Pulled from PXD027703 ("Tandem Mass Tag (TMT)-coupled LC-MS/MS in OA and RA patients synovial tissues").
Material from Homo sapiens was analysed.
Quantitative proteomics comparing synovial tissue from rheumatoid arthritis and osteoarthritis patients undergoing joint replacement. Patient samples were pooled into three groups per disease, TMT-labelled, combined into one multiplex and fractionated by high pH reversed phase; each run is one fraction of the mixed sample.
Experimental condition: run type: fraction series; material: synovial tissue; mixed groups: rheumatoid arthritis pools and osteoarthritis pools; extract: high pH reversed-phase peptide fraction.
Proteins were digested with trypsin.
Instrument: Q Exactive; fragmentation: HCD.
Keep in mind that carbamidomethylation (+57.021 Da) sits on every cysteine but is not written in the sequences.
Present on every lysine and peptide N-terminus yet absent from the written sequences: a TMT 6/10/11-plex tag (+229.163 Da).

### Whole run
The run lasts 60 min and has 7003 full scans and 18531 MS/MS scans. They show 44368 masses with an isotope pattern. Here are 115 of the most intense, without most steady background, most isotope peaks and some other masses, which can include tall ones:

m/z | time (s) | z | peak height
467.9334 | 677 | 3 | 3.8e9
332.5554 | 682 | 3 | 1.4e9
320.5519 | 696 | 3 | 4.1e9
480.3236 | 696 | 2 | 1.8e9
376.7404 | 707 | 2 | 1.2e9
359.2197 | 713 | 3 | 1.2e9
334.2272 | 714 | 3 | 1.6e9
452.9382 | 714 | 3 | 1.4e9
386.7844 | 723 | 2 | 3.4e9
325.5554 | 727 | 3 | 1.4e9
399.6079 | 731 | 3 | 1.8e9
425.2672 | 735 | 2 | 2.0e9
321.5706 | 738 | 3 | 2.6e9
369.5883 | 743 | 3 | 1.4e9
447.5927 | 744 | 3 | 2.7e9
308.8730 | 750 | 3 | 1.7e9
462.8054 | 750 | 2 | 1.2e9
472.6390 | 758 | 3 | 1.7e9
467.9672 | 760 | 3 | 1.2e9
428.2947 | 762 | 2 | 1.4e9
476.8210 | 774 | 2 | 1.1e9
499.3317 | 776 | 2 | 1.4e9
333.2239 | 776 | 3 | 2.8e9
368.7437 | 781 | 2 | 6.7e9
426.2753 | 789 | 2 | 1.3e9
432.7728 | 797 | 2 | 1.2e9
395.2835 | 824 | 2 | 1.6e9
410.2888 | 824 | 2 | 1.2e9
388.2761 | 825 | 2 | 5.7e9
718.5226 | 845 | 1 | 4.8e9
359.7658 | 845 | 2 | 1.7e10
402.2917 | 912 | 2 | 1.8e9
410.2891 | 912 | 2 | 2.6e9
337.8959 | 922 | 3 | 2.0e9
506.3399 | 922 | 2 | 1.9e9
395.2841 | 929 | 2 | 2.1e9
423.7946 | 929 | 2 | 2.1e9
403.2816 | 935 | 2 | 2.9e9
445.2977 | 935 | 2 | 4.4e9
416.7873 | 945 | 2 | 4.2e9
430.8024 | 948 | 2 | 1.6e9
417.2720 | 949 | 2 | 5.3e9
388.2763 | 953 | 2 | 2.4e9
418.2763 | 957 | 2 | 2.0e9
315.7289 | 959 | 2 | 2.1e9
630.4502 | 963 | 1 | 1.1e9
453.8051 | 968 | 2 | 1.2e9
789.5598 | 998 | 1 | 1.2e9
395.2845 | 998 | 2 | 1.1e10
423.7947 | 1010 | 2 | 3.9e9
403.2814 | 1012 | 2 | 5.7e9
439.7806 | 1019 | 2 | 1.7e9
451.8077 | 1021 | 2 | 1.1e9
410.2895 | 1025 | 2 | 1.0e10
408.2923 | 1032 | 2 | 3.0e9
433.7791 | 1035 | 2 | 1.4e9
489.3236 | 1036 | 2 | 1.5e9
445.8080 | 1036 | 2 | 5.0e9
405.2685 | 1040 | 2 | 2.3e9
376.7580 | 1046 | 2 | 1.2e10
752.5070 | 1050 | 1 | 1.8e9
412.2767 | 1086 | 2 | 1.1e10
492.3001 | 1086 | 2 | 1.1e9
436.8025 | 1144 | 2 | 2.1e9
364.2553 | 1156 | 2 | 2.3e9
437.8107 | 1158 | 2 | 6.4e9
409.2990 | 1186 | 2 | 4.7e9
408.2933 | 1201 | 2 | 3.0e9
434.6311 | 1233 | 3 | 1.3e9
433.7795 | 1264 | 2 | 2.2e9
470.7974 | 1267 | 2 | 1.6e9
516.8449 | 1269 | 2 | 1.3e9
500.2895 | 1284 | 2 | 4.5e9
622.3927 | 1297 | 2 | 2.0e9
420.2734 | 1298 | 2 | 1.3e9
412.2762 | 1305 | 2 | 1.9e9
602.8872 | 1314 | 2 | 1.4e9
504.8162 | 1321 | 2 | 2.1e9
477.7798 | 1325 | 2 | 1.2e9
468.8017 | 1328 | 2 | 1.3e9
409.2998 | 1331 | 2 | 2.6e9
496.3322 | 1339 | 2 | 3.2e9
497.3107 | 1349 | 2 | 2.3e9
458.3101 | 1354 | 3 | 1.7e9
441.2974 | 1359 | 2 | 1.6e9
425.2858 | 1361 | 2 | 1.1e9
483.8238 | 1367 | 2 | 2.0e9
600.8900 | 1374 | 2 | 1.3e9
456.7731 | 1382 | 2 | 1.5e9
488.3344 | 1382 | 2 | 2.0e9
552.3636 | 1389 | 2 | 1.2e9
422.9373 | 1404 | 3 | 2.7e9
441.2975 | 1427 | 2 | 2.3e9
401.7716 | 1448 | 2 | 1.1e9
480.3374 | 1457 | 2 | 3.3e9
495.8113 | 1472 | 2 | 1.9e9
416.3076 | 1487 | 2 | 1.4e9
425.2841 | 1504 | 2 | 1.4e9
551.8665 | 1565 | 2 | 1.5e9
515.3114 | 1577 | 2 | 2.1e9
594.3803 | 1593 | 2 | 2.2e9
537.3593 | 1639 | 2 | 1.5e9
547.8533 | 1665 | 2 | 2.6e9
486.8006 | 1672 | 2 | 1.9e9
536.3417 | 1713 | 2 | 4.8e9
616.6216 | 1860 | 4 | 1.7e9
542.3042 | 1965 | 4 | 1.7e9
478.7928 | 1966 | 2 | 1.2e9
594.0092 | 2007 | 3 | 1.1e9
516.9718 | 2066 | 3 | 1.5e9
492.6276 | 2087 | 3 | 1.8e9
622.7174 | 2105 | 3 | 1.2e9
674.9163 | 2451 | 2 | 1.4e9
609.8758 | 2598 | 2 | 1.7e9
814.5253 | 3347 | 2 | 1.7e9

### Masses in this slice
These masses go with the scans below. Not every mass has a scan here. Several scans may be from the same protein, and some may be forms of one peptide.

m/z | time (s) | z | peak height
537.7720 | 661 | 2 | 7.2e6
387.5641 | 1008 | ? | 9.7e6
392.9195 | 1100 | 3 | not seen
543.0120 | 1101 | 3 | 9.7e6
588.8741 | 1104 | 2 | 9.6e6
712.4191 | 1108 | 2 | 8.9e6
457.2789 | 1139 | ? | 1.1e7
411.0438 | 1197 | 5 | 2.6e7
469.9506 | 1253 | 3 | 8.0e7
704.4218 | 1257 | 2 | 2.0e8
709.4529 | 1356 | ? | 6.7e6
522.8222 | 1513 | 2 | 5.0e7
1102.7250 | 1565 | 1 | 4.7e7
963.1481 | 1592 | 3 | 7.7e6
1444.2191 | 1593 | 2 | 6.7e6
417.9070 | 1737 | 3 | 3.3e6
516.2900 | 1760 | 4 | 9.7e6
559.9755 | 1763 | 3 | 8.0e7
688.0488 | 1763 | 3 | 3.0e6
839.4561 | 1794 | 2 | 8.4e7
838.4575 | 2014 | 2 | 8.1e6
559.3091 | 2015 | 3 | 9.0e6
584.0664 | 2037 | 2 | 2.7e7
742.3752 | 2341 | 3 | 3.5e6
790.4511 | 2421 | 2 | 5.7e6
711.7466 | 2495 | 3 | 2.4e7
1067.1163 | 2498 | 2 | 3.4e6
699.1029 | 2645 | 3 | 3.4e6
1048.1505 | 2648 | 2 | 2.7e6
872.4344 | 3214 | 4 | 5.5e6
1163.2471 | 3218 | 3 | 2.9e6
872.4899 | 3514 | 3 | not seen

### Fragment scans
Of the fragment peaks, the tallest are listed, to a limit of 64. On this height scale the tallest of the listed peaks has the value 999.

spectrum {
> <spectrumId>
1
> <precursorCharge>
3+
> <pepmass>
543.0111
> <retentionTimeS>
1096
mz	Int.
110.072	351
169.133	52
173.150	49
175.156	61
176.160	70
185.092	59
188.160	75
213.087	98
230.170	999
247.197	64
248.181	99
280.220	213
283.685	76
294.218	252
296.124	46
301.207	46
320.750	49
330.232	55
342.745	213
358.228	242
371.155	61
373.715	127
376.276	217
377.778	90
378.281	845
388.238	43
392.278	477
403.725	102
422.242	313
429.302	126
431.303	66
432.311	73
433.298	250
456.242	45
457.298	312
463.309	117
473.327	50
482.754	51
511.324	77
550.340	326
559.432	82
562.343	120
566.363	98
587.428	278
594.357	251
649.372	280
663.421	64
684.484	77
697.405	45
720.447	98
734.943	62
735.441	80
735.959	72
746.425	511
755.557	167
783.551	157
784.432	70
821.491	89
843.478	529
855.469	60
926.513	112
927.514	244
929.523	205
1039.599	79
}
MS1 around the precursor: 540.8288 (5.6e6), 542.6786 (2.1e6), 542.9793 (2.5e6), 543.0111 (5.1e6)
Likeliest peptide: no confident match

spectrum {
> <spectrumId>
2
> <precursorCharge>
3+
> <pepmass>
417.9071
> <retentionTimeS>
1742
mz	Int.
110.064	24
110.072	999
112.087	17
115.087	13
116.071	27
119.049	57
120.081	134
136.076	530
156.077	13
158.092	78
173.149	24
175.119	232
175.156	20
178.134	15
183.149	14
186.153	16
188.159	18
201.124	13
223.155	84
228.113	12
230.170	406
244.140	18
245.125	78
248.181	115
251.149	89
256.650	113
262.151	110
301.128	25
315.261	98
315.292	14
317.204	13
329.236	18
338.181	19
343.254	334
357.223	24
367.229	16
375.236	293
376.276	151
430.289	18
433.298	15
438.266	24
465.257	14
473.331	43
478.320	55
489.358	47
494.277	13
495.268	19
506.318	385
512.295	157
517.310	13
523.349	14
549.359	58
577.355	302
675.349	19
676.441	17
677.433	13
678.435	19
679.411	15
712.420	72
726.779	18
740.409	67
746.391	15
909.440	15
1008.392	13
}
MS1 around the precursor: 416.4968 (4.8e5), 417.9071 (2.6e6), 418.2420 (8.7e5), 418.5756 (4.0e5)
Likeliest peptide: LYAYHLSR 0.99
Source protein: Dipeptidyl peptidase 3 (DPP3, Q9NY33)
Annotated peaks:
m/z 175.119: y1 +R
m/z 262.151: y2 +S
m/z 375.236: y3 +L
m/z 512.295: y4 +H
m/z 256.650: y4^2
m/z 338.181: y5^2 +Y
m/z 746.391: y6 +A
m/z 343.254: b1 +L
m/z 506.318: b2 +Y
m/z 577.355: b3 +A
m/z 158.092: y1-NH3
m/z 244.140: y2-H2O
m/z 245.125: y2-NH3
m/z 357.223: y3-H2O
m/z 495.268: y4-NH3
m/z 315.261: a1
m/z 478.320: a2
m/z 549.359: a3
m/z 201.124: int. LS
m/z 223.155: int. HL-CO
m/z 251.149: int. HL
m/z 301.128: int. YH
m/z 110.072: H immonium
m/z 112.087: R-NH3 immonium
m/z 136.076: Y immonium
m/z 230.170: intact tag

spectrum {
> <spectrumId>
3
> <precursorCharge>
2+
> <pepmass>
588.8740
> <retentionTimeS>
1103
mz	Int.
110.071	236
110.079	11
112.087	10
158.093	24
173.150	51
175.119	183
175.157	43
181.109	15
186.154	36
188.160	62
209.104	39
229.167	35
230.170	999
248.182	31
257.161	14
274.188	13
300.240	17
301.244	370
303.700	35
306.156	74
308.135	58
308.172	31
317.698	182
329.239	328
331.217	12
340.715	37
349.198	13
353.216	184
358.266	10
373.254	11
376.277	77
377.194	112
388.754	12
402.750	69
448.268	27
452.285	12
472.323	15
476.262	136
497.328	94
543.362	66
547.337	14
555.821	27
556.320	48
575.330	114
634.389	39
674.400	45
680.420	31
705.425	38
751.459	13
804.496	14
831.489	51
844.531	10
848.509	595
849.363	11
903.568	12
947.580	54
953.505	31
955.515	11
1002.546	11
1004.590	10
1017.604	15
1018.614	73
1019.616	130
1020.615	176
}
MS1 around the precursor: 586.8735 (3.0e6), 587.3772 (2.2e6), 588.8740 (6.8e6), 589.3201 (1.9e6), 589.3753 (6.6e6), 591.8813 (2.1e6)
Likeliest peptide: VPAHAVVVR 0.99
Source protein: Melanotransferrin (MELTF, P08582)
Annotated peaks:
m/z 175.119: y1 +R
m/z 274.188: y2 +V
m/z 373.254: y3 +V
m/z 472.323: y4 +V
m/z 543.362: y5 +A
m/z 680.420: y6 +H
m/z 340.715: y6^2
m/z 751.459: y7 +A
m/z 848.509: y8 +P
m/z 329.239: b1 +V
m/z 497.328: b3 +PA
m/z 634.389: b4 +H
m/z 317.698: b4^2
m/z 705.425: b5 +A
m/z 353.216: b5^2
m/z 804.496: b6 +V
m/z 402.750: b6^2
m/z 903.568: b7 +V
m/z 452.285: b7^2
m/z 158.093: y1-NH3
m/z 257.161: y2-NH3
m/z 831.489: y8-NH3
m/z 301.244: a1
m/z 181.109: int. AH-CO
m/z 209.104: int. AH
m/z 306.156: int. PAH
m/z 308.172: int. HAV
m/z 377.194: int. PAHA
m/z 476.262: int. PAHAV
m/z 575.330: int. PAHAVV
m/z 110.071: H immonium
m/z 112.087: R-NH3 immonium
m/z 230.170: intact tag

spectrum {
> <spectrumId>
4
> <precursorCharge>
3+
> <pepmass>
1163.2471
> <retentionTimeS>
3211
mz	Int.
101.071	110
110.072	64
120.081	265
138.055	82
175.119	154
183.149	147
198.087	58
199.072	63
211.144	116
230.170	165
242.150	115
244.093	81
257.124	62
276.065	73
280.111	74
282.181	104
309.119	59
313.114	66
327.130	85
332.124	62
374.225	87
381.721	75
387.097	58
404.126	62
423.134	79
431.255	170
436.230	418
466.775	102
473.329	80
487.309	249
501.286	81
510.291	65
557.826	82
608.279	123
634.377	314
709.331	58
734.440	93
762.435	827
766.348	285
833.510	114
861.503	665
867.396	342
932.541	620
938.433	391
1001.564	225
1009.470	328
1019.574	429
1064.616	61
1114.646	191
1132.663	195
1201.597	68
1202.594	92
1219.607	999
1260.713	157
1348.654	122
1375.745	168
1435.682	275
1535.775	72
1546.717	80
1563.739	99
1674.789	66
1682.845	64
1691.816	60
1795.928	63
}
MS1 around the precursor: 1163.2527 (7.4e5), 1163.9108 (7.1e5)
Likeliest peptide: GSLFQVASLQDCFLQQSEPLAATGTGDFNR isolated at M+1 0.99
Source protein: Thrombospondin-4 (THBS4, P35443)
Annotated peaks:
m/z 175.119: y1 +R
m/z 436.230: y3 +FN
m/z 608.279: y5 +GD
m/z 709.331: y6 +T
m/z 766.348: y7 +G
m/z 867.396: y8 +T
m/z 938.433: y9 +A
m/z 1009.470: y10 +A
m/z 1219.607: y12 +PL
m/z 1348.654: y13 +E
m/z 1435.682: y14 +S
m/z 1563.739: y15 +Q
m/z 374.225: b2 +GS
m/z 487.309: b3 +L
m/z 634.377: b4 +F
m/z 762.435: b5 +Q
m/z 861.503: b6 +V
m/z 932.541: b7 +A
m/z 1019.574: b8 +S
m/z 1132.663: b9 +L
m/z 1260.713: b10 +Q
m/z 1375.745: b11 +D
m/z 1535.775: b12 +C
m/z 1682.845: b13 +F
m/z 1795.928: b14 +L
m/z 1201.597: y12-H2O
m/z 1546.717: y15-NH3
m/z 1001.564: b8-H2O
m/z 1114.646: b9-H2O
m/z 734.440: a5
m/z 833.510: a6
m/z 183.149: int. PL-CO
m/z 211.144: int. PL
m/z 242.150: int. LQ
m/z 244.093: int. QD
m/z 257.124: int. QQ
m/z 276.065: int. DC
m/z 282.181: int. PLA
m/z 404.126: int. QDC
m/z 423.134: int. DCF
m/z 101.071: Q immonium
m/z 120.081: F immonium
m/z 230.170: intact tag
m/z 1202.594: y12-H2O 13C

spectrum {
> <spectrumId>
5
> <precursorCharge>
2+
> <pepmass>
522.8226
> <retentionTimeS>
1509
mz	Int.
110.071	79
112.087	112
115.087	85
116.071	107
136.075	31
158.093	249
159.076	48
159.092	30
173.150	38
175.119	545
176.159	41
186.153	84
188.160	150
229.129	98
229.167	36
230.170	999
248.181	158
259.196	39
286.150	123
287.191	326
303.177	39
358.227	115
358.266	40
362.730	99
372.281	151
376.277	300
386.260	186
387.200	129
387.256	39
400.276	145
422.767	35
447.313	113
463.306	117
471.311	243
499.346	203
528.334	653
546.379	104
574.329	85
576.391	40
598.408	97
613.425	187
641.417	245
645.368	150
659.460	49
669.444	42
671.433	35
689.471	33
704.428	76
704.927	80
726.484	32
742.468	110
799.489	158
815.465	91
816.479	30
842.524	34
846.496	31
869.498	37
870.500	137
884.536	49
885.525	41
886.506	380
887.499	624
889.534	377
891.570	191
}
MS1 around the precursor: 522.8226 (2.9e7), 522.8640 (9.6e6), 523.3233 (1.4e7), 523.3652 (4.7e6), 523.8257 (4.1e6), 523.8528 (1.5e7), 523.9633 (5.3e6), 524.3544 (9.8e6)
Likeliest peptide: GIAGITGAR 0.99
Source protein: Collagen alpha-1(III) chain (COL3A1, P02461)
Annotated peaks:
m/z 175.119: y1 +R
m/z 303.177: y3 +GA
m/z 574.329: y6 +GIT
m/z 645.368: y7 +A
m/z 287.191: b1 +G
m/z 400.276: b2 +I
m/z 471.311: b3 +A
m/z 528.334: b4 +G
m/z 641.417: b5 +I
m/z 742.468: b6 +T
m/z 799.489: b7 +G
m/z 158.093: y1-NH3
m/z 229.129: y2-NH3
m/z 286.150: y3-NH3
m/z 387.200: y4-NH3
m/z 259.196: a1
m/z 372.281: a2
m/z 613.425: a5
m/z 112.087: R-NH3 immonium
m/z 230.170: intact tag

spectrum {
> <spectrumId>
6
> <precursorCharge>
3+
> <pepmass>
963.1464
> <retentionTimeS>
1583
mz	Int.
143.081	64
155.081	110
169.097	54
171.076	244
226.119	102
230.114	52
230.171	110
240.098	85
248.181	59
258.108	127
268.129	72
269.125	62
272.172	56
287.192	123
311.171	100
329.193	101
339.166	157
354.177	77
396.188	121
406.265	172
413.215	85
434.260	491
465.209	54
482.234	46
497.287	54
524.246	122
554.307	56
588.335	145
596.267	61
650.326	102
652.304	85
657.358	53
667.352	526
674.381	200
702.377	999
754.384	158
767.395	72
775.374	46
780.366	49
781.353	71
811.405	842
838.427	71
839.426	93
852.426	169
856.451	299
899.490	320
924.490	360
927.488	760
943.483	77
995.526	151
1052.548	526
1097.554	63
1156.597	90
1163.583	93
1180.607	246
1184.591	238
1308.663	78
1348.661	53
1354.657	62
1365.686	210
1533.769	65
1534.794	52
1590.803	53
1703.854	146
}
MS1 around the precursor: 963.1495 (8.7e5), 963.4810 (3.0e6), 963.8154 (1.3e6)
Likeliest peptide: GFPGNPGAP(ox)GSP(ox)GPAGQQGAIGSP(ox)GPAGPR 0.75
Source protein: Collagen alpha-1(III) chain (COL3A1, P02461), if the peptide is right
Annotated peaks:
m/z 272.172: y2 +PR
m/z 329.193: y3 +G
m/z 497.287: y5 +PA
m/z 554.307: y6 +G
m/z 667.352: y7 +P(ox)
m/z 754.384: y8 +S
m/z 811.405: y9 +G
m/z 924.490: y10 +I
m/z 995.526: y11 +A
m/z 1052.548: y12 +G
m/z 1180.607: y13 +Q
m/z 1308.663: y14 +Q
m/z 1365.686: y15 +G
m/z 1533.769: y17 +PA
m/z 767.395: y17^2
m/z 1590.803: y18 +G
m/z 1703.854: y19 +P(ox)
m/z 852.426: y19^2
m/z 287.192: b1 +G
m/z 434.260: b2 +F
m/z 588.335: b4 +PG
m/z 702.377: b5 +N
m/z 856.451: b7 +PG
m/z 927.488: b8 +A
m/z 1097.554: b10 +P(ox)G
m/z 1184.591: b11 +S
m/z 1354.657: b13 +P(ox)G
m/z 650.326: y7-NH3
m/z 1163.583: y13-NH3
m/z 1348.661: y15-NH3
m/z 839.426: b7-NH3
m/z 406.265: a2
m/z 674.381: a5
m/z 899.490: a8
m/z 1156.597: a11
m/z 143.081: int. P(ox)G-CO
m/z 155.081: int. PG
m/z 169.097: int. PA
m/z 171.076: int. P(ox)G
m/z 226.119: int. PGA
m/z 240.098: int. P(ox)GS-H2O
m/z 258.108: int. P(ox)GS
m/z 268.129: int. P(ox)GP
m/z 269.125: int. PGN
m/z 339.166: int. PGAP(ox)
m/z 354.177: int. PAGQ
m/z 396.188: int. PGAP(ox)G
m/z 482.234: int. PAGQQ
m/z 524.246: int. P(ox)GPAGQ
m/z 230.171: intact tag

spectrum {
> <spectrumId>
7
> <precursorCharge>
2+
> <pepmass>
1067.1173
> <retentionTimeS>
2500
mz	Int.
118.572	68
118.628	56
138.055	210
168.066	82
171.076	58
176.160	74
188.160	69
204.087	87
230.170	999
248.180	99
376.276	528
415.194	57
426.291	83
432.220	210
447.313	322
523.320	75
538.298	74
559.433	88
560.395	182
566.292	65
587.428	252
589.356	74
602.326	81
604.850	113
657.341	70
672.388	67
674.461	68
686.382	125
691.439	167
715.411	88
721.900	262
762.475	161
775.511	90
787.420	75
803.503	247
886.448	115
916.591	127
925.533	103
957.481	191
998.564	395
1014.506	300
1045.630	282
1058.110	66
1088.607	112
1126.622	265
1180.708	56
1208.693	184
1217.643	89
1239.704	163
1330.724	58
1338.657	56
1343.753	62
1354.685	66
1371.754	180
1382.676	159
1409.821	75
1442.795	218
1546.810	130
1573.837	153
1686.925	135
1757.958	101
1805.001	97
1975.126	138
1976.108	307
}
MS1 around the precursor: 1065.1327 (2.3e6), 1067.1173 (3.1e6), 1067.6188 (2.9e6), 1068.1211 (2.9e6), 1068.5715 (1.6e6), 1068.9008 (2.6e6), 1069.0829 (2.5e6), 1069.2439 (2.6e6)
Likeliest peptide: KSEIEYYAMLAK 0.99
Source protein: Large ribosomal subunit protein eL30 (RPL30, P62888)
Annotated peaks:
m/z 376.276: y1 +K
m/z 447.313: y2 +A
m/z 560.395: y3 +L
m/z 691.439: y4 +M
m/z 762.475: y5 +A
m/z 925.533: y6 +Y
m/z 1088.607: y7 +Y
m/z 1217.643: y8 +E
m/z 1330.724: y9 +I
m/z 1546.810: y11 +SE
m/z 587.428: b1 +K
m/z 674.461: b2 +S
m/z 803.503: b3 +E
m/z 916.591: b4 +I
m/z 1045.630: b5 +E
m/z 1208.693: b6 +Y
m/z 604.850: b6^2
m/z 1371.754: b7 +Y
m/z 686.382: b7^2
m/z 1442.795: b8 +A
m/z 721.900: b8^2
m/z 1573.837: b9 +M
m/z 787.420: b9^2
m/z 1686.925: b10 +L
m/z 1757.958: b11 +A
m/z 559.433: a1
m/z 775.511: a3
m/z 1058.110: precursor-H2O^2
m/z 230.170: intact tag

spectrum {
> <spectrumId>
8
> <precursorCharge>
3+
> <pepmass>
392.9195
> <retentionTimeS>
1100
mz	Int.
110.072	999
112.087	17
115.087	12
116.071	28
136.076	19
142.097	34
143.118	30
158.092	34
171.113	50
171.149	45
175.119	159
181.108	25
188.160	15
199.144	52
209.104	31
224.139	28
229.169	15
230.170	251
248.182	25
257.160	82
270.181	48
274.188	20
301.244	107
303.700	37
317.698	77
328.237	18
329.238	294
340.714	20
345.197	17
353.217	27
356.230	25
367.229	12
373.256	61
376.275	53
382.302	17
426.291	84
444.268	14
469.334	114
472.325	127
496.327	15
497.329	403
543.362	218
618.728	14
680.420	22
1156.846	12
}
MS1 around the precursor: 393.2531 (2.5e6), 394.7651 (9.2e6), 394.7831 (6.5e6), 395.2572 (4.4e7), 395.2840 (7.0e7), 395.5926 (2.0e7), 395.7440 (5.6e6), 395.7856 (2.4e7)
Same neutral mass as scan 3, at another charge and at about the same time. Recurring here: that scan's b5^2, y1, y2, y3, y4, y5, y6 and y6^2.
Likeliest peptide: VPAHAVVVR 0.99
Source protein: Melanotransferrin (MELTF, P08582)
Annotated peaks:
m/z 175.119: y1 +R
m/z 274.188: y2 +V
m/z 373.256: y3 +V
m/z 472.325: y4 +V
m/z 543.362: y5 +A
m/z 680.420: y6 +H
m/z 340.714: y6^2
m/z 329.238: b1 +V
m/z 426.291: b2 +P
m/z 497.329: b3 +A
m/z 317.698: b4^2 +H
m/z 353.217: b5^2 +A
m/z 158.092: y1-NH3
m/z 257.160: y2-NH3
m/z 356.230: y3-NH3
m/z 301.244: a1
m/z 469.334: a3
m/z 143.118: int. AV-CO
m/z 171.113: int. AV
m/z 171.149: int. VV-CO
m/z 181.108: int. AH-CO
m/z 199.144: int. VV
m/z 209.104: int. AH
m/z 270.181: int. AVV
m/z 110.072: H immonium
m/z 112.087: R-NH3 immonium
m/z 230.170: intact tag

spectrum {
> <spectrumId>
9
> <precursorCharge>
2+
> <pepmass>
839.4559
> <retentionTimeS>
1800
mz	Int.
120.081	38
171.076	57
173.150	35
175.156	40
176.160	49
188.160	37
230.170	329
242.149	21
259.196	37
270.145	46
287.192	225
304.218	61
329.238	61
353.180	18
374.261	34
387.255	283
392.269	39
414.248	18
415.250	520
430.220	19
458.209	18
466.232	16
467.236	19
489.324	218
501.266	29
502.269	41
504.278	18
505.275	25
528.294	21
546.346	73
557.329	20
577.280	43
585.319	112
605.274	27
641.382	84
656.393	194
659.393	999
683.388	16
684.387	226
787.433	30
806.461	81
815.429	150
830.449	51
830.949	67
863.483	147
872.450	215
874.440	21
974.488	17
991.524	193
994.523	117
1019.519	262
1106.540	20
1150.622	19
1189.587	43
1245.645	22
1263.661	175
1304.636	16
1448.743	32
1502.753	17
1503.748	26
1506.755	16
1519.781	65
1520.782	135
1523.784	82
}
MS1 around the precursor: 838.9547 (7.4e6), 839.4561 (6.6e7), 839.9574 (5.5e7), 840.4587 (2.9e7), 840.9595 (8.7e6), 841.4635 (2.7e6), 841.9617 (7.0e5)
Likeliest peptide: GQP(ox)GVMGFP(ox)GP(ox)K 0.90
Source protein: Collagen alpha-1(III) chain (COL3A1, P02461) (or a close relative)
Annotated peaks:
m/z 489.324: y2 +P(ox)K
m/z 546.346: y3 +G
m/z 659.393: y4 +P(ox)
m/z 806.461: y5 +F
m/z 863.483: y6 +G
m/z 994.523: y7 +M
m/z 1150.622: y9 +GV
m/z 1263.661: y10 +P(ox)
m/z 287.192: b1 +G
m/z 415.250: b2 +Q
m/z 528.294: b3 +P(ox)
m/z 585.319: b4 +G
m/z 684.387: b5 +V
m/z 815.429: b6 +M
m/z 872.450: b7 +G
m/z 1019.519: b8 +F
m/z 1189.587: b10 +P(ox)G
m/z 641.382: y4-H2O
m/z 259.196: a1
m/z 387.255: a2
m/z 656.393: a5
m/z 787.433: a6
m/z 991.524: a8
m/z 830.449: precursor-H2O^2
m/z 830.949: precursor-NH3^2
m/z 171.076: int. P(ox)G
m/z 270.145: int. P(ox)GV
m/z 458.209: int. P(ox)GVMG
m/z 605.274: int. P(ox)GVMGF
m/z 120.081: F immonium
m/z 230.170: intact tag

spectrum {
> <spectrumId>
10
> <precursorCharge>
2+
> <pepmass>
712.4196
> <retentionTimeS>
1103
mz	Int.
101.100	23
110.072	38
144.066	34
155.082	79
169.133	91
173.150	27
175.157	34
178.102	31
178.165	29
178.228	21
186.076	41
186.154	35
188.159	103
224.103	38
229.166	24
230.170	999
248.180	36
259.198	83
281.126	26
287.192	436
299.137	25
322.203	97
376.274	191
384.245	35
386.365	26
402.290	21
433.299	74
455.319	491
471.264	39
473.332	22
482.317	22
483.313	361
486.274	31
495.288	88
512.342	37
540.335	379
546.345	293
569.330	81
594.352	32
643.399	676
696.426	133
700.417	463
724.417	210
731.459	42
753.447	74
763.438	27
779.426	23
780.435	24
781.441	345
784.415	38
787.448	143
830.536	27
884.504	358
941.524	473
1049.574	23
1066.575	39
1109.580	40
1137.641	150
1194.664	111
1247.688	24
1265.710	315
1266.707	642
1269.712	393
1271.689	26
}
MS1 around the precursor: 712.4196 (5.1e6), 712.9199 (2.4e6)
Likeliest peptide: GPVGPSGPP(ox)GK 0.75
Source protein: Collagen alpha-1(III) chain (COL3A1, P02461), if the peptide is right
Annotated peaks:
m/z 376.274: y1 +K
m/z 433.299: y2 +G
m/z 546.345: y3 +P(ox)
m/z 643.399: y4 +P
m/z 700.417: y5 +G
m/z 787.448: y6 +S
m/z 884.504: y7 +P
m/z 941.524: y8 +G
m/z 471.264: y8^2
m/z 1137.641: y10 +PV
m/z 569.330: y10^2
m/z 287.192: b1 +G
m/z 384.245: b2 +P
m/z 483.313: b3 +V
m/z 540.335: b4 +G
m/z 724.417: b6 +PS
m/z 781.441: b7 +G
m/z 763.438: b7-H2O
m/z 259.198: a1
m/z 455.319: a3
m/z 512.342: a4
m/z 696.426: a6
m/z 753.447: a7
m/z 155.082: int. GP
m/z 299.137: int. GPSG
m/z 230.170: intact tag

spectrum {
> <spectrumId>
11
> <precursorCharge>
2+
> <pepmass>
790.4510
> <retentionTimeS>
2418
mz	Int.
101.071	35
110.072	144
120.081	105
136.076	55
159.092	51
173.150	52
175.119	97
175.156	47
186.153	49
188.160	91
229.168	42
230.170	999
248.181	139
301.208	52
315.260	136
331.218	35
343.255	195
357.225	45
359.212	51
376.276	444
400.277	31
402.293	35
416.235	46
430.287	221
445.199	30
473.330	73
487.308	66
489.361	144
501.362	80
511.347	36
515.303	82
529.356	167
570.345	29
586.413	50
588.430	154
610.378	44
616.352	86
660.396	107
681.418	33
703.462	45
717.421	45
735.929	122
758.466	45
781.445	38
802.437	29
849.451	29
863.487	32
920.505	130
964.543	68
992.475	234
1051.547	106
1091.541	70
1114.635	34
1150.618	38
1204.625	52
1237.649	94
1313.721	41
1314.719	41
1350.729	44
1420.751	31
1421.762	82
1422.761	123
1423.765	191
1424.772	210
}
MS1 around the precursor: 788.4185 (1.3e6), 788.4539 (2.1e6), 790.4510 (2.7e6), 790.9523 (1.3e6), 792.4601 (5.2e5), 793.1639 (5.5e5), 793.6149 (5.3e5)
Likeliest peptide: LSVMGCDVLK 0.99
Source protein: Melanotransferrin (MELTF, P08582)
Annotated peaks:
m/z 376.276: y1 +K
m/z 489.361: y2 +L
m/z 588.430: y3 +V
m/z 703.462: y4 +D
m/z 863.487: y5 +C
m/z 920.505: y6 +G
m/z 1051.547: y7 +M
m/z 1150.618: y8 +V
m/z 1237.649: y9 +S
m/z 343.255: b1 +L
m/z 430.287: b2 +S
m/z 529.356: b3 +V
m/z 660.396: b4 +M
m/z 717.421: b5 +G
m/z 992.475: b7 +CD
m/z 1091.541: b8 +V
m/z 1204.625: b9 +L
m/z 511.347: b3-H2O
m/z 315.260: a1
m/z 402.293: a2
m/z 501.362: a3
m/z 781.445: precursor-H2O^2
m/z 230.170: intact tag

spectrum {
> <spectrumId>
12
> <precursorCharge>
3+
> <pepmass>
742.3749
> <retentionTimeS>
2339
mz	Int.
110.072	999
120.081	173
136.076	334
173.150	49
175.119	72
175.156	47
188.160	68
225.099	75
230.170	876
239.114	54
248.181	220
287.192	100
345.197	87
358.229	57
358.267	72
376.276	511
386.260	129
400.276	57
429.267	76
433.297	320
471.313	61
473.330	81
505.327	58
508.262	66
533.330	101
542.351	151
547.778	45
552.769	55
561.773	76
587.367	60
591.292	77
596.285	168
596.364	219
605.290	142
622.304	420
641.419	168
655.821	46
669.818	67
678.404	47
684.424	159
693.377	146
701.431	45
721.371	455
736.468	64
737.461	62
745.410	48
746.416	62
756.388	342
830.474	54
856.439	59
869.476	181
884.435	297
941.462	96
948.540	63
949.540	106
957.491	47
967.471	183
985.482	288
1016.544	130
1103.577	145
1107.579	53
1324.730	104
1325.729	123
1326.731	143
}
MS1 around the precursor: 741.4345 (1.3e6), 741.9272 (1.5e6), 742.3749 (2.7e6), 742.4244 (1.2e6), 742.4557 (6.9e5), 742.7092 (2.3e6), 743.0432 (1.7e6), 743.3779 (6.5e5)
Likeliest peptide: DYNVYTHSFLCYGK 0.99
Source protein: Ectonucleoside triphosphate diphosphohydrolase 1 (ENTPD1, P49961)
Annotated peaks:
m/z 376.276: y1 +K
m/z 433.297: y2 +G
m/z 596.364: y3 +Y
m/z 756.388: y4 +C
m/z 869.476: y5 +L
m/z 1016.544: y6 +F
m/z 1103.577: y7 +S
m/z 345.197: b1 +D
m/z 508.262: b2 +Y
m/z 622.304: b3 +N
m/z 721.371: b4 +V
m/z 884.435: b5 +Y
m/z 985.482: b6 +T
m/z 561.773: b7^2 +H
m/z 605.290: b8^2 +S
m/z 358.267: y1-H2O
m/z 967.471: b6-H2O
m/z 552.769: b7-H2O^2
m/z 596.285: b8-H2O^2
m/z 669.818: b9-H2O^2
m/z 693.377: a4
m/z 856.439: a5
m/z 957.491: a6
m/z 225.099: int. HS
m/z 239.114: int. TH
m/z 110.072: H immonium
m/z 120.081: F immonium
m/z 136.076: Y immonium
m/z 230.170: intact tag

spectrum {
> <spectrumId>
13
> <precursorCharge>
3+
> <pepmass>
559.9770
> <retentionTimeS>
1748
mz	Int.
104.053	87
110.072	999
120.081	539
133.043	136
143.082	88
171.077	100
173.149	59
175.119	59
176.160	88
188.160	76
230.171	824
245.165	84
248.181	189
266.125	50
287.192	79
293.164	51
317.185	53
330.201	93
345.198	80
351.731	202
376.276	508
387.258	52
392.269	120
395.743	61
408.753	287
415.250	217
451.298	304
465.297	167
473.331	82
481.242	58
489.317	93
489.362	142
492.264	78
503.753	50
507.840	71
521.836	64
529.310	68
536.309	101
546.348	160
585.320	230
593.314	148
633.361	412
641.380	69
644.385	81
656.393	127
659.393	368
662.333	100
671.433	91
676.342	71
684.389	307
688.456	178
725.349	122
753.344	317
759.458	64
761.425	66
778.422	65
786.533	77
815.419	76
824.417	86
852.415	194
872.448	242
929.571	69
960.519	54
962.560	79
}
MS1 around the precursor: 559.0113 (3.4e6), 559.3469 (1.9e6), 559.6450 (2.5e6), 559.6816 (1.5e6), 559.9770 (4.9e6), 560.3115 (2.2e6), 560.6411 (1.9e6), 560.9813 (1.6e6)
Likeliest peptide: GQP(ox)GVMGFP(ox)GP(ox)K 0.40
Source protein: Collagen alpha-1(III) chain (COL3A1, P02461) (or a close relative), if the peptide is right
Annotated peaks:
m/z 376.276: y1 +K
m/z 245.165: y2^2 +P(ox)
m/z 546.348: y3 +G
m/z 659.393: y4 +P(ox)
m/z 330.201: y4^2
m/z 287.192: b1 +G
m/z 415.250: b2 +Q
m/z 585.320: b4 +P(ox)G
m/z 684.389: b5 +V
m/z 872.448: b7 +MG
m/z 641.380: y4-H2O
m/z 387.258: a2
m/z 656.393: a5
m/z 104.053: M immonium
m/z 120.081: F immonium
m/z 230.171: intact tag

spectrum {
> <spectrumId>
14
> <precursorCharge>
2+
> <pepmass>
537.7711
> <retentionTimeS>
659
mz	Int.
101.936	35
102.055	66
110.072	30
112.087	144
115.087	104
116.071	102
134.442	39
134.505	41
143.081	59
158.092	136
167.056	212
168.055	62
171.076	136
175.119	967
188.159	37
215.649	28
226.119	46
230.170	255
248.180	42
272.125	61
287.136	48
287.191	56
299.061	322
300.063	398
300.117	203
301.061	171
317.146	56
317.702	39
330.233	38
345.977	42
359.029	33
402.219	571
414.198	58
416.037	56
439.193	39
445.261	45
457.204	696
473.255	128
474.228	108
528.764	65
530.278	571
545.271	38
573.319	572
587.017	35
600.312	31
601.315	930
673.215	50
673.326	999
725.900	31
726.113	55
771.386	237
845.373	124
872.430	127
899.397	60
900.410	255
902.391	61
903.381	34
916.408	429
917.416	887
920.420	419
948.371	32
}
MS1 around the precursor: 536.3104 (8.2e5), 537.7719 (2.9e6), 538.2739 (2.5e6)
Likeliest peptide: GDAGAP(ox)GER 0.75
Source protein: Collagen alpha-1(III) chain (COL3A1, P02461), if the peptide is right
Annotated peaks:
m/z 175.119: y1 +R
m/z 474.228: y4 +P(ox)GE
m/z 545.271: y5 +A
m/z 673.326: y7 +AG
m/z 287.191: b1 +G
m/z 402.219: b2 +D
m/z 473.255: b3 +A
m/z 530.278: b4 +G
m/z 601.315: b5 +A
m/z 771.386: b7 +P(ox)G
m/z 158.092: y1-NH3
m/z 287.136: y2-NH3
m/z 457.204: y4-NH3
m/z 445.261: a3
m/z 573.319: a5
m/z 528.764: precursor-H2O^2
m/z 143.081: int. P(ox)G-CO
m/z 171.076: int. P(ox)G
m/z 300.117: int. P(ox)GE
m/z 102.055: E immonium
m/z 112.087: R-NH3 immonium
m/z 230.170: intact tag

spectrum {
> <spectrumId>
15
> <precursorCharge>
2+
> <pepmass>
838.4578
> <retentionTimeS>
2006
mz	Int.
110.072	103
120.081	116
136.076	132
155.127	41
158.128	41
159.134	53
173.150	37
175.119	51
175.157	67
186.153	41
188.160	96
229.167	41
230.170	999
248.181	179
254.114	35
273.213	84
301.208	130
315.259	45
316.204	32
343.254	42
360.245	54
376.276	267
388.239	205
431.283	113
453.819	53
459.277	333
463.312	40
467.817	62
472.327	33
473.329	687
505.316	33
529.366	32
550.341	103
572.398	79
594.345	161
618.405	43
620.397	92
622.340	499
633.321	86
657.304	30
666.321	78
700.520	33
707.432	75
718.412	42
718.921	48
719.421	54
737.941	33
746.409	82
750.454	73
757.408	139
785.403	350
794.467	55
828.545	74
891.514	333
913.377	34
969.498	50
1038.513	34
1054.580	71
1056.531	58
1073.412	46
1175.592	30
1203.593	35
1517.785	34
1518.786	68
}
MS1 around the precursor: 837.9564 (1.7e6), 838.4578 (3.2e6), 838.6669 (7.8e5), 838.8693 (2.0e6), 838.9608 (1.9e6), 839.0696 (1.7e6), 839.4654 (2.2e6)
Likeliest peptide: ASAYYPSSFPK 0.99
Source protein: Transmembrane protein 119 (TMEM119, Q4V9L6)
Annotated peaks:
m/z 376.276: y1 +K
m/z 473.329: y2 +P
m/z 620.397: y3 +F
m/z 707.432: y4 +S
m/z 794.467: y5 +S
m/z 891.514: y6 +P
m/z 1054.580: y7 +Y
m/z 301.208: b1 +A
m/z 388.239: b2 +S
m/z 459.277: b3 +A
m/z 622.340: b4 +Y
m/z 785.403: b5 +Y
m/z 1203.593: b9
m/z 1038.513: b8-H2O
m/z 273.213: a1
m/z 360.245: a2
m/z 431.283: a3
m/z 594.345: a4
m/z 757.408: a5
m/z 1175.592: a9
m/z 120.081: F immonium
m/z 136.076: Y immonium
m/z 230.170: intact tag

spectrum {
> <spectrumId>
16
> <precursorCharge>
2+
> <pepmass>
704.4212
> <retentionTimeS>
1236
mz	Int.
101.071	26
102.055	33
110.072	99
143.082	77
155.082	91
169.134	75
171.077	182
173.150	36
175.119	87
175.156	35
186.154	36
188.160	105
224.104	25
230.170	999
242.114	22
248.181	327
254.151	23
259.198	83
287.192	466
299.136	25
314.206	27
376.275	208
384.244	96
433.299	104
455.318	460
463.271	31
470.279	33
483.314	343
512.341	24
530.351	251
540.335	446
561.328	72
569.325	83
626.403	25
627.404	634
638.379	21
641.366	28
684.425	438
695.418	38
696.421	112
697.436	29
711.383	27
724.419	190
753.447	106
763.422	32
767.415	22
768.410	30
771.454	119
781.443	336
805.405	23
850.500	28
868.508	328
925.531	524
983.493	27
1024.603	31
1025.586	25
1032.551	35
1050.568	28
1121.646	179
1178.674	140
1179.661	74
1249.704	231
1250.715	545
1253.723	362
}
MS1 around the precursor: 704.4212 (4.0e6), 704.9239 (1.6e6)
Likeliest peptide: GPVGPSGPPGK 0.99
Source protein: Collagen alpha-1(III) chain (COL3A1, P02461)
Annotated peaks:
m/z 376.275: y1 +K
m/z 433.299: y2 +G
m/z 530.351: y3 +P
m/z 627.404: y4 +P
m/z 684.425: y5 +G
m/z 771.454: y6 +S
m/z 868.508: y7 +P
m/z 925.531: y8 +G
m/z 463.271: y8^2
m/z 1024.603: y9 +V
m/z 1121.646: y10 +P
m/z 561.328: y10^2
m/z 287.192: b1 +G
m/z 384.244: b2 +P
m/z 483.314: b3 +V
m/z 540.335: b4 +G
m/z 724.419: b6 +PS
m/z 781.443: b7 +G
m/z 512.341: y3-H2O
m/z 753.447: y6-H2O
m/z 850.500: y7-H2O
m/z 259.198: a1
m/z 455.318: a3
m/z 696.421: a6
m/z 695.418: precursor-H2O^2
m/z 155.082: int. GP
m/z 224.104: int. GPS-H2O
m/z 242.114: int. GPS
m/z 254.151: int. PVG
m/z 299.136: int. GPSG
m/z 230.170: intact tag

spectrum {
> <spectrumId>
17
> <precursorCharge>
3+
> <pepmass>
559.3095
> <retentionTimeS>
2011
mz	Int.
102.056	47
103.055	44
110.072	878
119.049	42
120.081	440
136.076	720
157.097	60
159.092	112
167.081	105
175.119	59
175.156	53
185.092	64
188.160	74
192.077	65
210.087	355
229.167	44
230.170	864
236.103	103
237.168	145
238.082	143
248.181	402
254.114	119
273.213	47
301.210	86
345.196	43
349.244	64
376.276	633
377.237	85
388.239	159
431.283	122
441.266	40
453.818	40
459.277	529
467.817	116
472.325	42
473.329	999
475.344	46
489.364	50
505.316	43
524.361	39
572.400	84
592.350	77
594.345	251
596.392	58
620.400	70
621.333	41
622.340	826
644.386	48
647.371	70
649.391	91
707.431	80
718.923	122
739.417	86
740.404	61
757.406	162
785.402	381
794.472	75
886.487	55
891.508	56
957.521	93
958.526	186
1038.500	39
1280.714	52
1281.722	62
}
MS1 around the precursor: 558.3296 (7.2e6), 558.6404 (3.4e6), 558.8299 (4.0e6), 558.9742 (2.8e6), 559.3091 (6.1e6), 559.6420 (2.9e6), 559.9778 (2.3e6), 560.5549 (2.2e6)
The same neutral mass as scan 15, in a different charge state and at about the same time. The peaks in common include that scan's b3, b4, b5, y1, y2, y3, y4 and y6.
Likeliest peptide: ASAYYPSSFPK 0.99
Source protein: Transmembrane protein 119 (TMEM119, Q4V9L6)
Annotated peaks:
m/z 376.276: y1 +K
m/z 473.329: y2 +P
m/z 237.168: y2^2
m/z 620.400: y3 +F
m/z 707.431: y4 +S
m/z 891.508: y6 +PS
m/z 301.210: b1 +A
m/z 388.239: b2 +S
m/z 459.277: b3 +A
m/z 622.340: b4 +Y
m/z 785.402: b5 +Y
m/z 441.266: b3-H2O
m/z 1038.500: b8-H2O
m/z 273.213: a1
m/z 431.283: a3
m/z 594.345: a4
m/z 757.406: a5
m/z 157.097: int. PS-CO
m/z 167.081: int. PS-H2O
m/z 185.092: int. PS
m/z 120.081: F immonium
m/z 136.076: Y immonium
m/z 230.170: intact tag

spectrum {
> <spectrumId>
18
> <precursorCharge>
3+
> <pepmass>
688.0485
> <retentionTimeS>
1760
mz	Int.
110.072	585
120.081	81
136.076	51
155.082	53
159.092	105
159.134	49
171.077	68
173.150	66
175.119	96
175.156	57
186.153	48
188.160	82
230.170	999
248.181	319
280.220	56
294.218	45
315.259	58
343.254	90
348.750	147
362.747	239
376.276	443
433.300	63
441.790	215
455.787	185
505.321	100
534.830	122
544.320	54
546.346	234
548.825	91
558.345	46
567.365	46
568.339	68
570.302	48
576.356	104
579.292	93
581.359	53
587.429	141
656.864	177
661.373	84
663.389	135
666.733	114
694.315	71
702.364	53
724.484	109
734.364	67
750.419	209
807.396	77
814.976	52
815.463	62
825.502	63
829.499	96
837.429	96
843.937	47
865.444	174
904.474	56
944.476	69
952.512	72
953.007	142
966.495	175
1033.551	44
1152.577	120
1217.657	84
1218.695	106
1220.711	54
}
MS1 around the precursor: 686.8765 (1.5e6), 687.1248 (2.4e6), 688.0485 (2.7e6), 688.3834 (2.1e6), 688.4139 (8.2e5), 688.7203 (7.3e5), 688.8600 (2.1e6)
Likeliest peptide: KHWWTDSSAEK 0.99
Source protein: Collagen alpha-1(III) chain (COL3A1, P02461)
Annotated peaks:
m/z 376.276: y1 +K
m/z 505.321: y2 +E
m/z 576.356: y3 +A
m/z 663.389: y4 +S
m/z 750.419: y5 +S
m/z 865.444: y6 +D
m/z 966.495: y7 +T
m/z 1152.577: y8 +W
m/z 587.429: b1 +K
m/z 294.218: b1^2
m/z 724.484: b2 +H
m/z 362.747: b2^2
m/z 455.787: b3^2 +W
m/z 548.825: b4^2 +W
m/z 656.864: b6^2 +TD
m/z 843.937: b10^2
m/z 558.345: y3-H2O
m/z 110.072: H immonium
m/z 159.092: W immonium
m/z 230.170: intact tag

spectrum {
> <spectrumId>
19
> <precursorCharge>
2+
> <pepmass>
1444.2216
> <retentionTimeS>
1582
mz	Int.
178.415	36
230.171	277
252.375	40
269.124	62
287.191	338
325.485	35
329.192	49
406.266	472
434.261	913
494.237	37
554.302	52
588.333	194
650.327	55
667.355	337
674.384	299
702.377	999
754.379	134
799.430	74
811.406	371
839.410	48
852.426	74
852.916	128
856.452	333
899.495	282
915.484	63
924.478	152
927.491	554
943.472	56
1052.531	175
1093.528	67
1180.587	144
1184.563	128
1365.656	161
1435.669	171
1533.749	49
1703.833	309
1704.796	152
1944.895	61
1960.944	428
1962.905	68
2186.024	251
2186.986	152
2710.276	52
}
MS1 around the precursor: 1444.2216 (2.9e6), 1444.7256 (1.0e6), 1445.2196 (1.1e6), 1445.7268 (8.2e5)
Likeliest peptide: GFPGNPGAP(ox)GSP(ox)GPAGQQGAIGSP(ox)GPAGPR 0.70
Source protein: Collagen alpha-1(III) chain (COL3A1, P02461), if the peptide is right
Annotated peaks:
m/z 329.192: y3 +GPR
m/z 554.302: y6 +GPA
m/z 667.355: y7 +P(ox)
m/z 754.379: y8 +S
m/z 811.406: y9 +G
m/z 924.478: y10 +I
m/z 1052.531: y12 +GA
m/z 1180.587: y13 +Q
m/z 1533.749: y17
m/z 1703.833: y19 +P(ox)G
m/z 852.426: y19^2
m/z 1960.944: y22 +P(ox)GS
m/z 2186.024: y25 +PGA
m/z 1093.528: y25^2
m/z 287.191: b1 +G
m/z 434.261: b2 +F
m/z 588.333: b4 +PG
m/z 702.377: b5 +N
m/z 799.430: b6 +P
m/z 856.452: b7 +G
m/z 927.491: b8 +A
m/z 650.327: y7-NH3
m/z 839.410: b7-NH3
m/z 406.266: a2
m/z 674.384: a5
m/z 899.495: a8
m/z 269.124: int. PGN
m/z 494.237: int. PGNPGA
m/z 230.171: intact tag

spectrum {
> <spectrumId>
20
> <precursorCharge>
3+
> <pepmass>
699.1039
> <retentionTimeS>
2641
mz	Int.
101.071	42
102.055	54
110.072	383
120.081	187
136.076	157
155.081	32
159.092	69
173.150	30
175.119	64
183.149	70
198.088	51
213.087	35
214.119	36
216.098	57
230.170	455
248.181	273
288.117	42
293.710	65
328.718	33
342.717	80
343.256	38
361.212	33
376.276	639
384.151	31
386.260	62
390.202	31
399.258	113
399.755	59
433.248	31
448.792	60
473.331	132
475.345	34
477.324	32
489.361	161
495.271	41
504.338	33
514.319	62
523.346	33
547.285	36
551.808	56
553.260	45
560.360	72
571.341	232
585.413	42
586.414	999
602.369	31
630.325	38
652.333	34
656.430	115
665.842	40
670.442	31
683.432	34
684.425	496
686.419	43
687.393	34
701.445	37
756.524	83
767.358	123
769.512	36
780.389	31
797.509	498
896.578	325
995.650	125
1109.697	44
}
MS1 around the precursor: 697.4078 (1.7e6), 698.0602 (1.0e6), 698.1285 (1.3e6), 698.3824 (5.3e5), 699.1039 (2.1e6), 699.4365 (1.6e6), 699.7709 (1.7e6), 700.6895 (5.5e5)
Likeliest peptide: GVQGIIVVNTEGIPIK 0.99
Source protein: Dynein light chain roadblock-type 1 (DYNLRB1, Q9NP97)
Annotated peaks:
m/z 376.276: y1 +K
m/z 489.361: y2 +I
m/z 586.414: y3 +P
m/z 293.710: y3^2
m/z 756.524: y5 +GI
m/z 386.260: b2 +GV
m/z 514.319: b3 +Q
m/z 571.341: b4 +G
m/z 684.425: b5 +I
m/z 797.509: b6 +I
m/z 896.578: b7 +V
m/z 995.650: b8 +V
m/z 1109.697: b9 +N
m/z 656.430: a5
m/z 769.512: a6
m/z 198.088: int. NT-H2O
m/z 214.119: int. VN
m/z 216.098: int. NT
m/z 288.117: int. TEG
m/z 101.071: Q immonium
m/z 102.055: E immonium
m/z 230.170: intact tag

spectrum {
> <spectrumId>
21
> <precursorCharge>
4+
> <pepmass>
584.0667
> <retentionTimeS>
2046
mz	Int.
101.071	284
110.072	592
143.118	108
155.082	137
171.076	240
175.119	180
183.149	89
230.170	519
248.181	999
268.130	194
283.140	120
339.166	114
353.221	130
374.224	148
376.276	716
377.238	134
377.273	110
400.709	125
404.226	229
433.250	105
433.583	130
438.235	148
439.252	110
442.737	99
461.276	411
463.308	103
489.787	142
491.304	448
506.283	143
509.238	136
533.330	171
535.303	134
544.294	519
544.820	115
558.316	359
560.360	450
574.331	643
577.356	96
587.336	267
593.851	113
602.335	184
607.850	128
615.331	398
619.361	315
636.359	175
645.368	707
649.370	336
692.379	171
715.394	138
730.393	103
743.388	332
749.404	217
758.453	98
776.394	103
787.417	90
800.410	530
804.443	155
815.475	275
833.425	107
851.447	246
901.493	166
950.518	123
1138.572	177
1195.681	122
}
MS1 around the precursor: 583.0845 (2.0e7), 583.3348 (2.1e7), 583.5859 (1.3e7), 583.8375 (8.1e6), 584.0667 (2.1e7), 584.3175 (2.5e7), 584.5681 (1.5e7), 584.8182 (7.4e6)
Against scan 5, the neutral mass is about 1288.61 Da heavier. The peaks in common include that scan's y1, y6 and y7.
Likeliest peptide: GSP(ox)GAQGPP(ox)GAP(ox)GPLGIAGITGAR 0.65
Source protein: Collagen alpha-1(III) chain (COL3A1, P02461), if the peptide is right
Annotated peaks:
m/z 175.119: y1 +R
m/z 404.226: y4 +TGA
m/z 574.331: y6 +GI
m/z 645.368: y7 +A
m/z 758.453: y8 +I
m/z 815.475: y9 +G
m/z 1195.681: y13
m/z 374.224: b2 +GS
m/z 544.294: b4 +P(ox)G
m/z 615.331: b5 +A
m/z 743.388: b6 +Q
m/z 800.410: b7 +G
m/z 1138.572: b11
m/z 787.417: y18-NH3^2
m/z 851.447: y19-NH3^2
m/z 587.336: a5
m/z 715.394: a6
m/z 268.130: int. GPP(ox)
m/z 283.140: int. QGP
m/z 339.166: int. PP(ox)GA
m/z 438.235: int. P(ox)GPLG
m/z 509.238: int. PP(ox)GAP(ox)G
m/z 101.071: Q immonium
m/z 230.170: intact tag

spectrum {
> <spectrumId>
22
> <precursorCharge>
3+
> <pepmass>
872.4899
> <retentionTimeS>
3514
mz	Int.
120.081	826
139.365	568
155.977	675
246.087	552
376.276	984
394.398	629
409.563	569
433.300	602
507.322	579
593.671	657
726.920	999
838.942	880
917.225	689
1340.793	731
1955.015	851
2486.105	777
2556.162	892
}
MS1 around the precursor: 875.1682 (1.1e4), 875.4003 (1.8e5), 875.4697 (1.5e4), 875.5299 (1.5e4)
Likeliest peptide: unassigned

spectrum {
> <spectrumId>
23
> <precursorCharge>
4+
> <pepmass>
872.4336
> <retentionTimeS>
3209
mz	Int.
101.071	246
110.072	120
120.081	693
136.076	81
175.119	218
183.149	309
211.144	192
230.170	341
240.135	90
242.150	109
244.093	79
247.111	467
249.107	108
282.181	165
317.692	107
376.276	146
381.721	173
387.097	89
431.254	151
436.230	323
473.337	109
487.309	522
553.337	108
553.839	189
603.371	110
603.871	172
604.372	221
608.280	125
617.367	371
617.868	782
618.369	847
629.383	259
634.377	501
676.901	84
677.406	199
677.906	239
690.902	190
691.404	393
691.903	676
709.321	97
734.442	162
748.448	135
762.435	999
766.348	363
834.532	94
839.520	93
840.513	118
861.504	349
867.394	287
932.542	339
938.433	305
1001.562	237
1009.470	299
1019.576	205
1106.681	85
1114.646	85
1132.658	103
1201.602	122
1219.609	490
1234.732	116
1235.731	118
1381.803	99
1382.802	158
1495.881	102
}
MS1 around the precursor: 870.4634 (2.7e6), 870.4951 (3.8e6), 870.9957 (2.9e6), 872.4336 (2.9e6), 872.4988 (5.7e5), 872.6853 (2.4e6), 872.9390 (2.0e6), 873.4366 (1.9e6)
Likeliest peptide: GSLFQVASLQDCFLQQSEPLAATGTGDFNR 0.99
Source protein: Thrombospondin-4 (THBS4, P35443)
Annotated peaks:
m/z 175.119: y1 +R
m/z 436.230: y3 +FN
m/z 608.280: y5 +GD
m/z 709.321: y6 +T
m/z 766.348: y7 +G
m/z 867.394: y8 +T
m/z 938.433: y9 +A
m/z 1009.470: y10 +A
m/z 1219.609: y12 +PL
m/z 487.309: b3 +GSL
m/z 634.377: b4 +F
m/z 762.435: b5 +Q
m/z 861.504: b6 +V
m/z 932.542: b7 +A
m/z 1019.576: b8 +S
m/z 1132.658: b9 +L
m/z 1201.602: y12-H2O
m/z 1001.562: b8-H2O
m/z 1114.646: b9-H2O
m/z 734.442: a5
m/z 183.149: int. PL-CO
m/z 211.144: int. PL
m/z 242.150: int. LQ
m/z 244.093: int. QD
m/z 282.181: int. PLA
m/z 101.071: Q immonium
m/z 120.081: F immonium
m/z 230.170: intact tag

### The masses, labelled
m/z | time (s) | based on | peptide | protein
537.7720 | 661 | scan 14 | GDAGAP(ox)GER (uncertain) | COL3A1, if the peptide is right
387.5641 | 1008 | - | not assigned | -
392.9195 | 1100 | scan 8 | VPAHAVVVR | MELTF
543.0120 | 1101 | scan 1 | not assigned | -
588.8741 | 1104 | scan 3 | VPAHAVVVR | MELTF
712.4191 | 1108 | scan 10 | GPVGPSGPP(ox)GK (uncertain) | COL3A1, if the peptide is right
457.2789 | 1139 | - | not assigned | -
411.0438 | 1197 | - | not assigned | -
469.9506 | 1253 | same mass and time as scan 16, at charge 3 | GPVGPSGPPGK | COL3A1
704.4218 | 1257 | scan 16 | GPVGPSGPPGK | COL3A1
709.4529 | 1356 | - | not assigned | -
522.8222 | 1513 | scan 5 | GIAGITGAR | COL3A1
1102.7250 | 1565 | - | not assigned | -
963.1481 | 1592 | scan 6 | GFPGNPGAP(ox)GSP(ox)GPAGQQGAIGSP(ox)GPAGPR (uncertain) | COL3A1, if the peptide is right
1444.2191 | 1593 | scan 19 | GFPGNPGAP(ox)GSP(ox)GPAGQQGAIGSP(ox)GPAGPR (uncertain) | COL3A1, if the peptide is right
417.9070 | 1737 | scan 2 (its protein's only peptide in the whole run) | LYAYHLSR | DPP3 (rests on one peptide)
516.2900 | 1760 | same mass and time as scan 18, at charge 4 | KHWWTDSSAEK | COL3A1
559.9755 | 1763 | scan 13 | GQP(ox)GVMGFP(ox)GP(ox)K (only a guess) | COL3A1 (or a close relative), if the peptide is right
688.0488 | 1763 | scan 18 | KHWWTDSSAEK | COL3A1
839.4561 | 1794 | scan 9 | GQP(ox)GVMGFP(ox)GP(ox)K | COL3A1 (or a close relative)
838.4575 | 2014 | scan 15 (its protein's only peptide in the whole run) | ASAYYPSSFPK | TMEM119 (rests on one peptide)
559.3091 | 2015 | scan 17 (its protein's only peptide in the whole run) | ASAYYPSSFPK | TMEM119 (rests on one peptide)
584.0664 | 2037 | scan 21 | GSP(ox)GAQGPP(ox)GAP(ox)GPLGIAGITGAR (uncertain) | COL3A1, if the peptide is right
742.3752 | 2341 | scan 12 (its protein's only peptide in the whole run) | DYNVYTHSFLCYGK | ENTPD1 (rests on one peptide)
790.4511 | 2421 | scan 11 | LSVMGCDVLK | MELTF
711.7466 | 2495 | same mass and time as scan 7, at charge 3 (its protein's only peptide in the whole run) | KSEIEYYAMLAK | RPL30 (rests on one peptide)
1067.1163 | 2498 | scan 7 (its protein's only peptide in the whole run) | KSEIEYYAMLAK | RPL30 (rests on one peptide)
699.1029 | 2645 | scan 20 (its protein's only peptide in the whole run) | GVQGIIVVNTEGIPIK | DYNLRB1 (rests on one peptide)
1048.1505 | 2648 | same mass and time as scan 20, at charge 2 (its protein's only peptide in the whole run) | GVQGIIVVNTEGIPIK | DYNLRB1 (rests on one peptide)
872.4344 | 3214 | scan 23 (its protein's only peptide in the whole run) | GSLFQVASLQDCFLQQSEPLAATGTGDFNR | THBS4 (rests on one peptide)
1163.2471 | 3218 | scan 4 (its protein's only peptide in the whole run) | GSLFQVASLQDCFLQQSEPLAATGTGDFNR isolated at M+1 | THBS4 (rests on one peptide)
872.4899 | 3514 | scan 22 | not assigned | -

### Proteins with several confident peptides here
- Scans 3, 8 and 11: 2 peptides of Melanotransferrin (MELTF, P08582). These scans cover residues 153-162 and 276-284 of its 738 residues.
- Scans 5, 9, 16 and 18: 4 peptides of Collagen alpha-1(III) chain (COL3A1, P02461). These scans cover residues 573-584, 948-956, 1140-1150 and 1313-1323 of its 1466 residues. 1 of the peptides could also come from a close relative. Scans 6, 10, 13, 14, 19 and 21 may belong here too.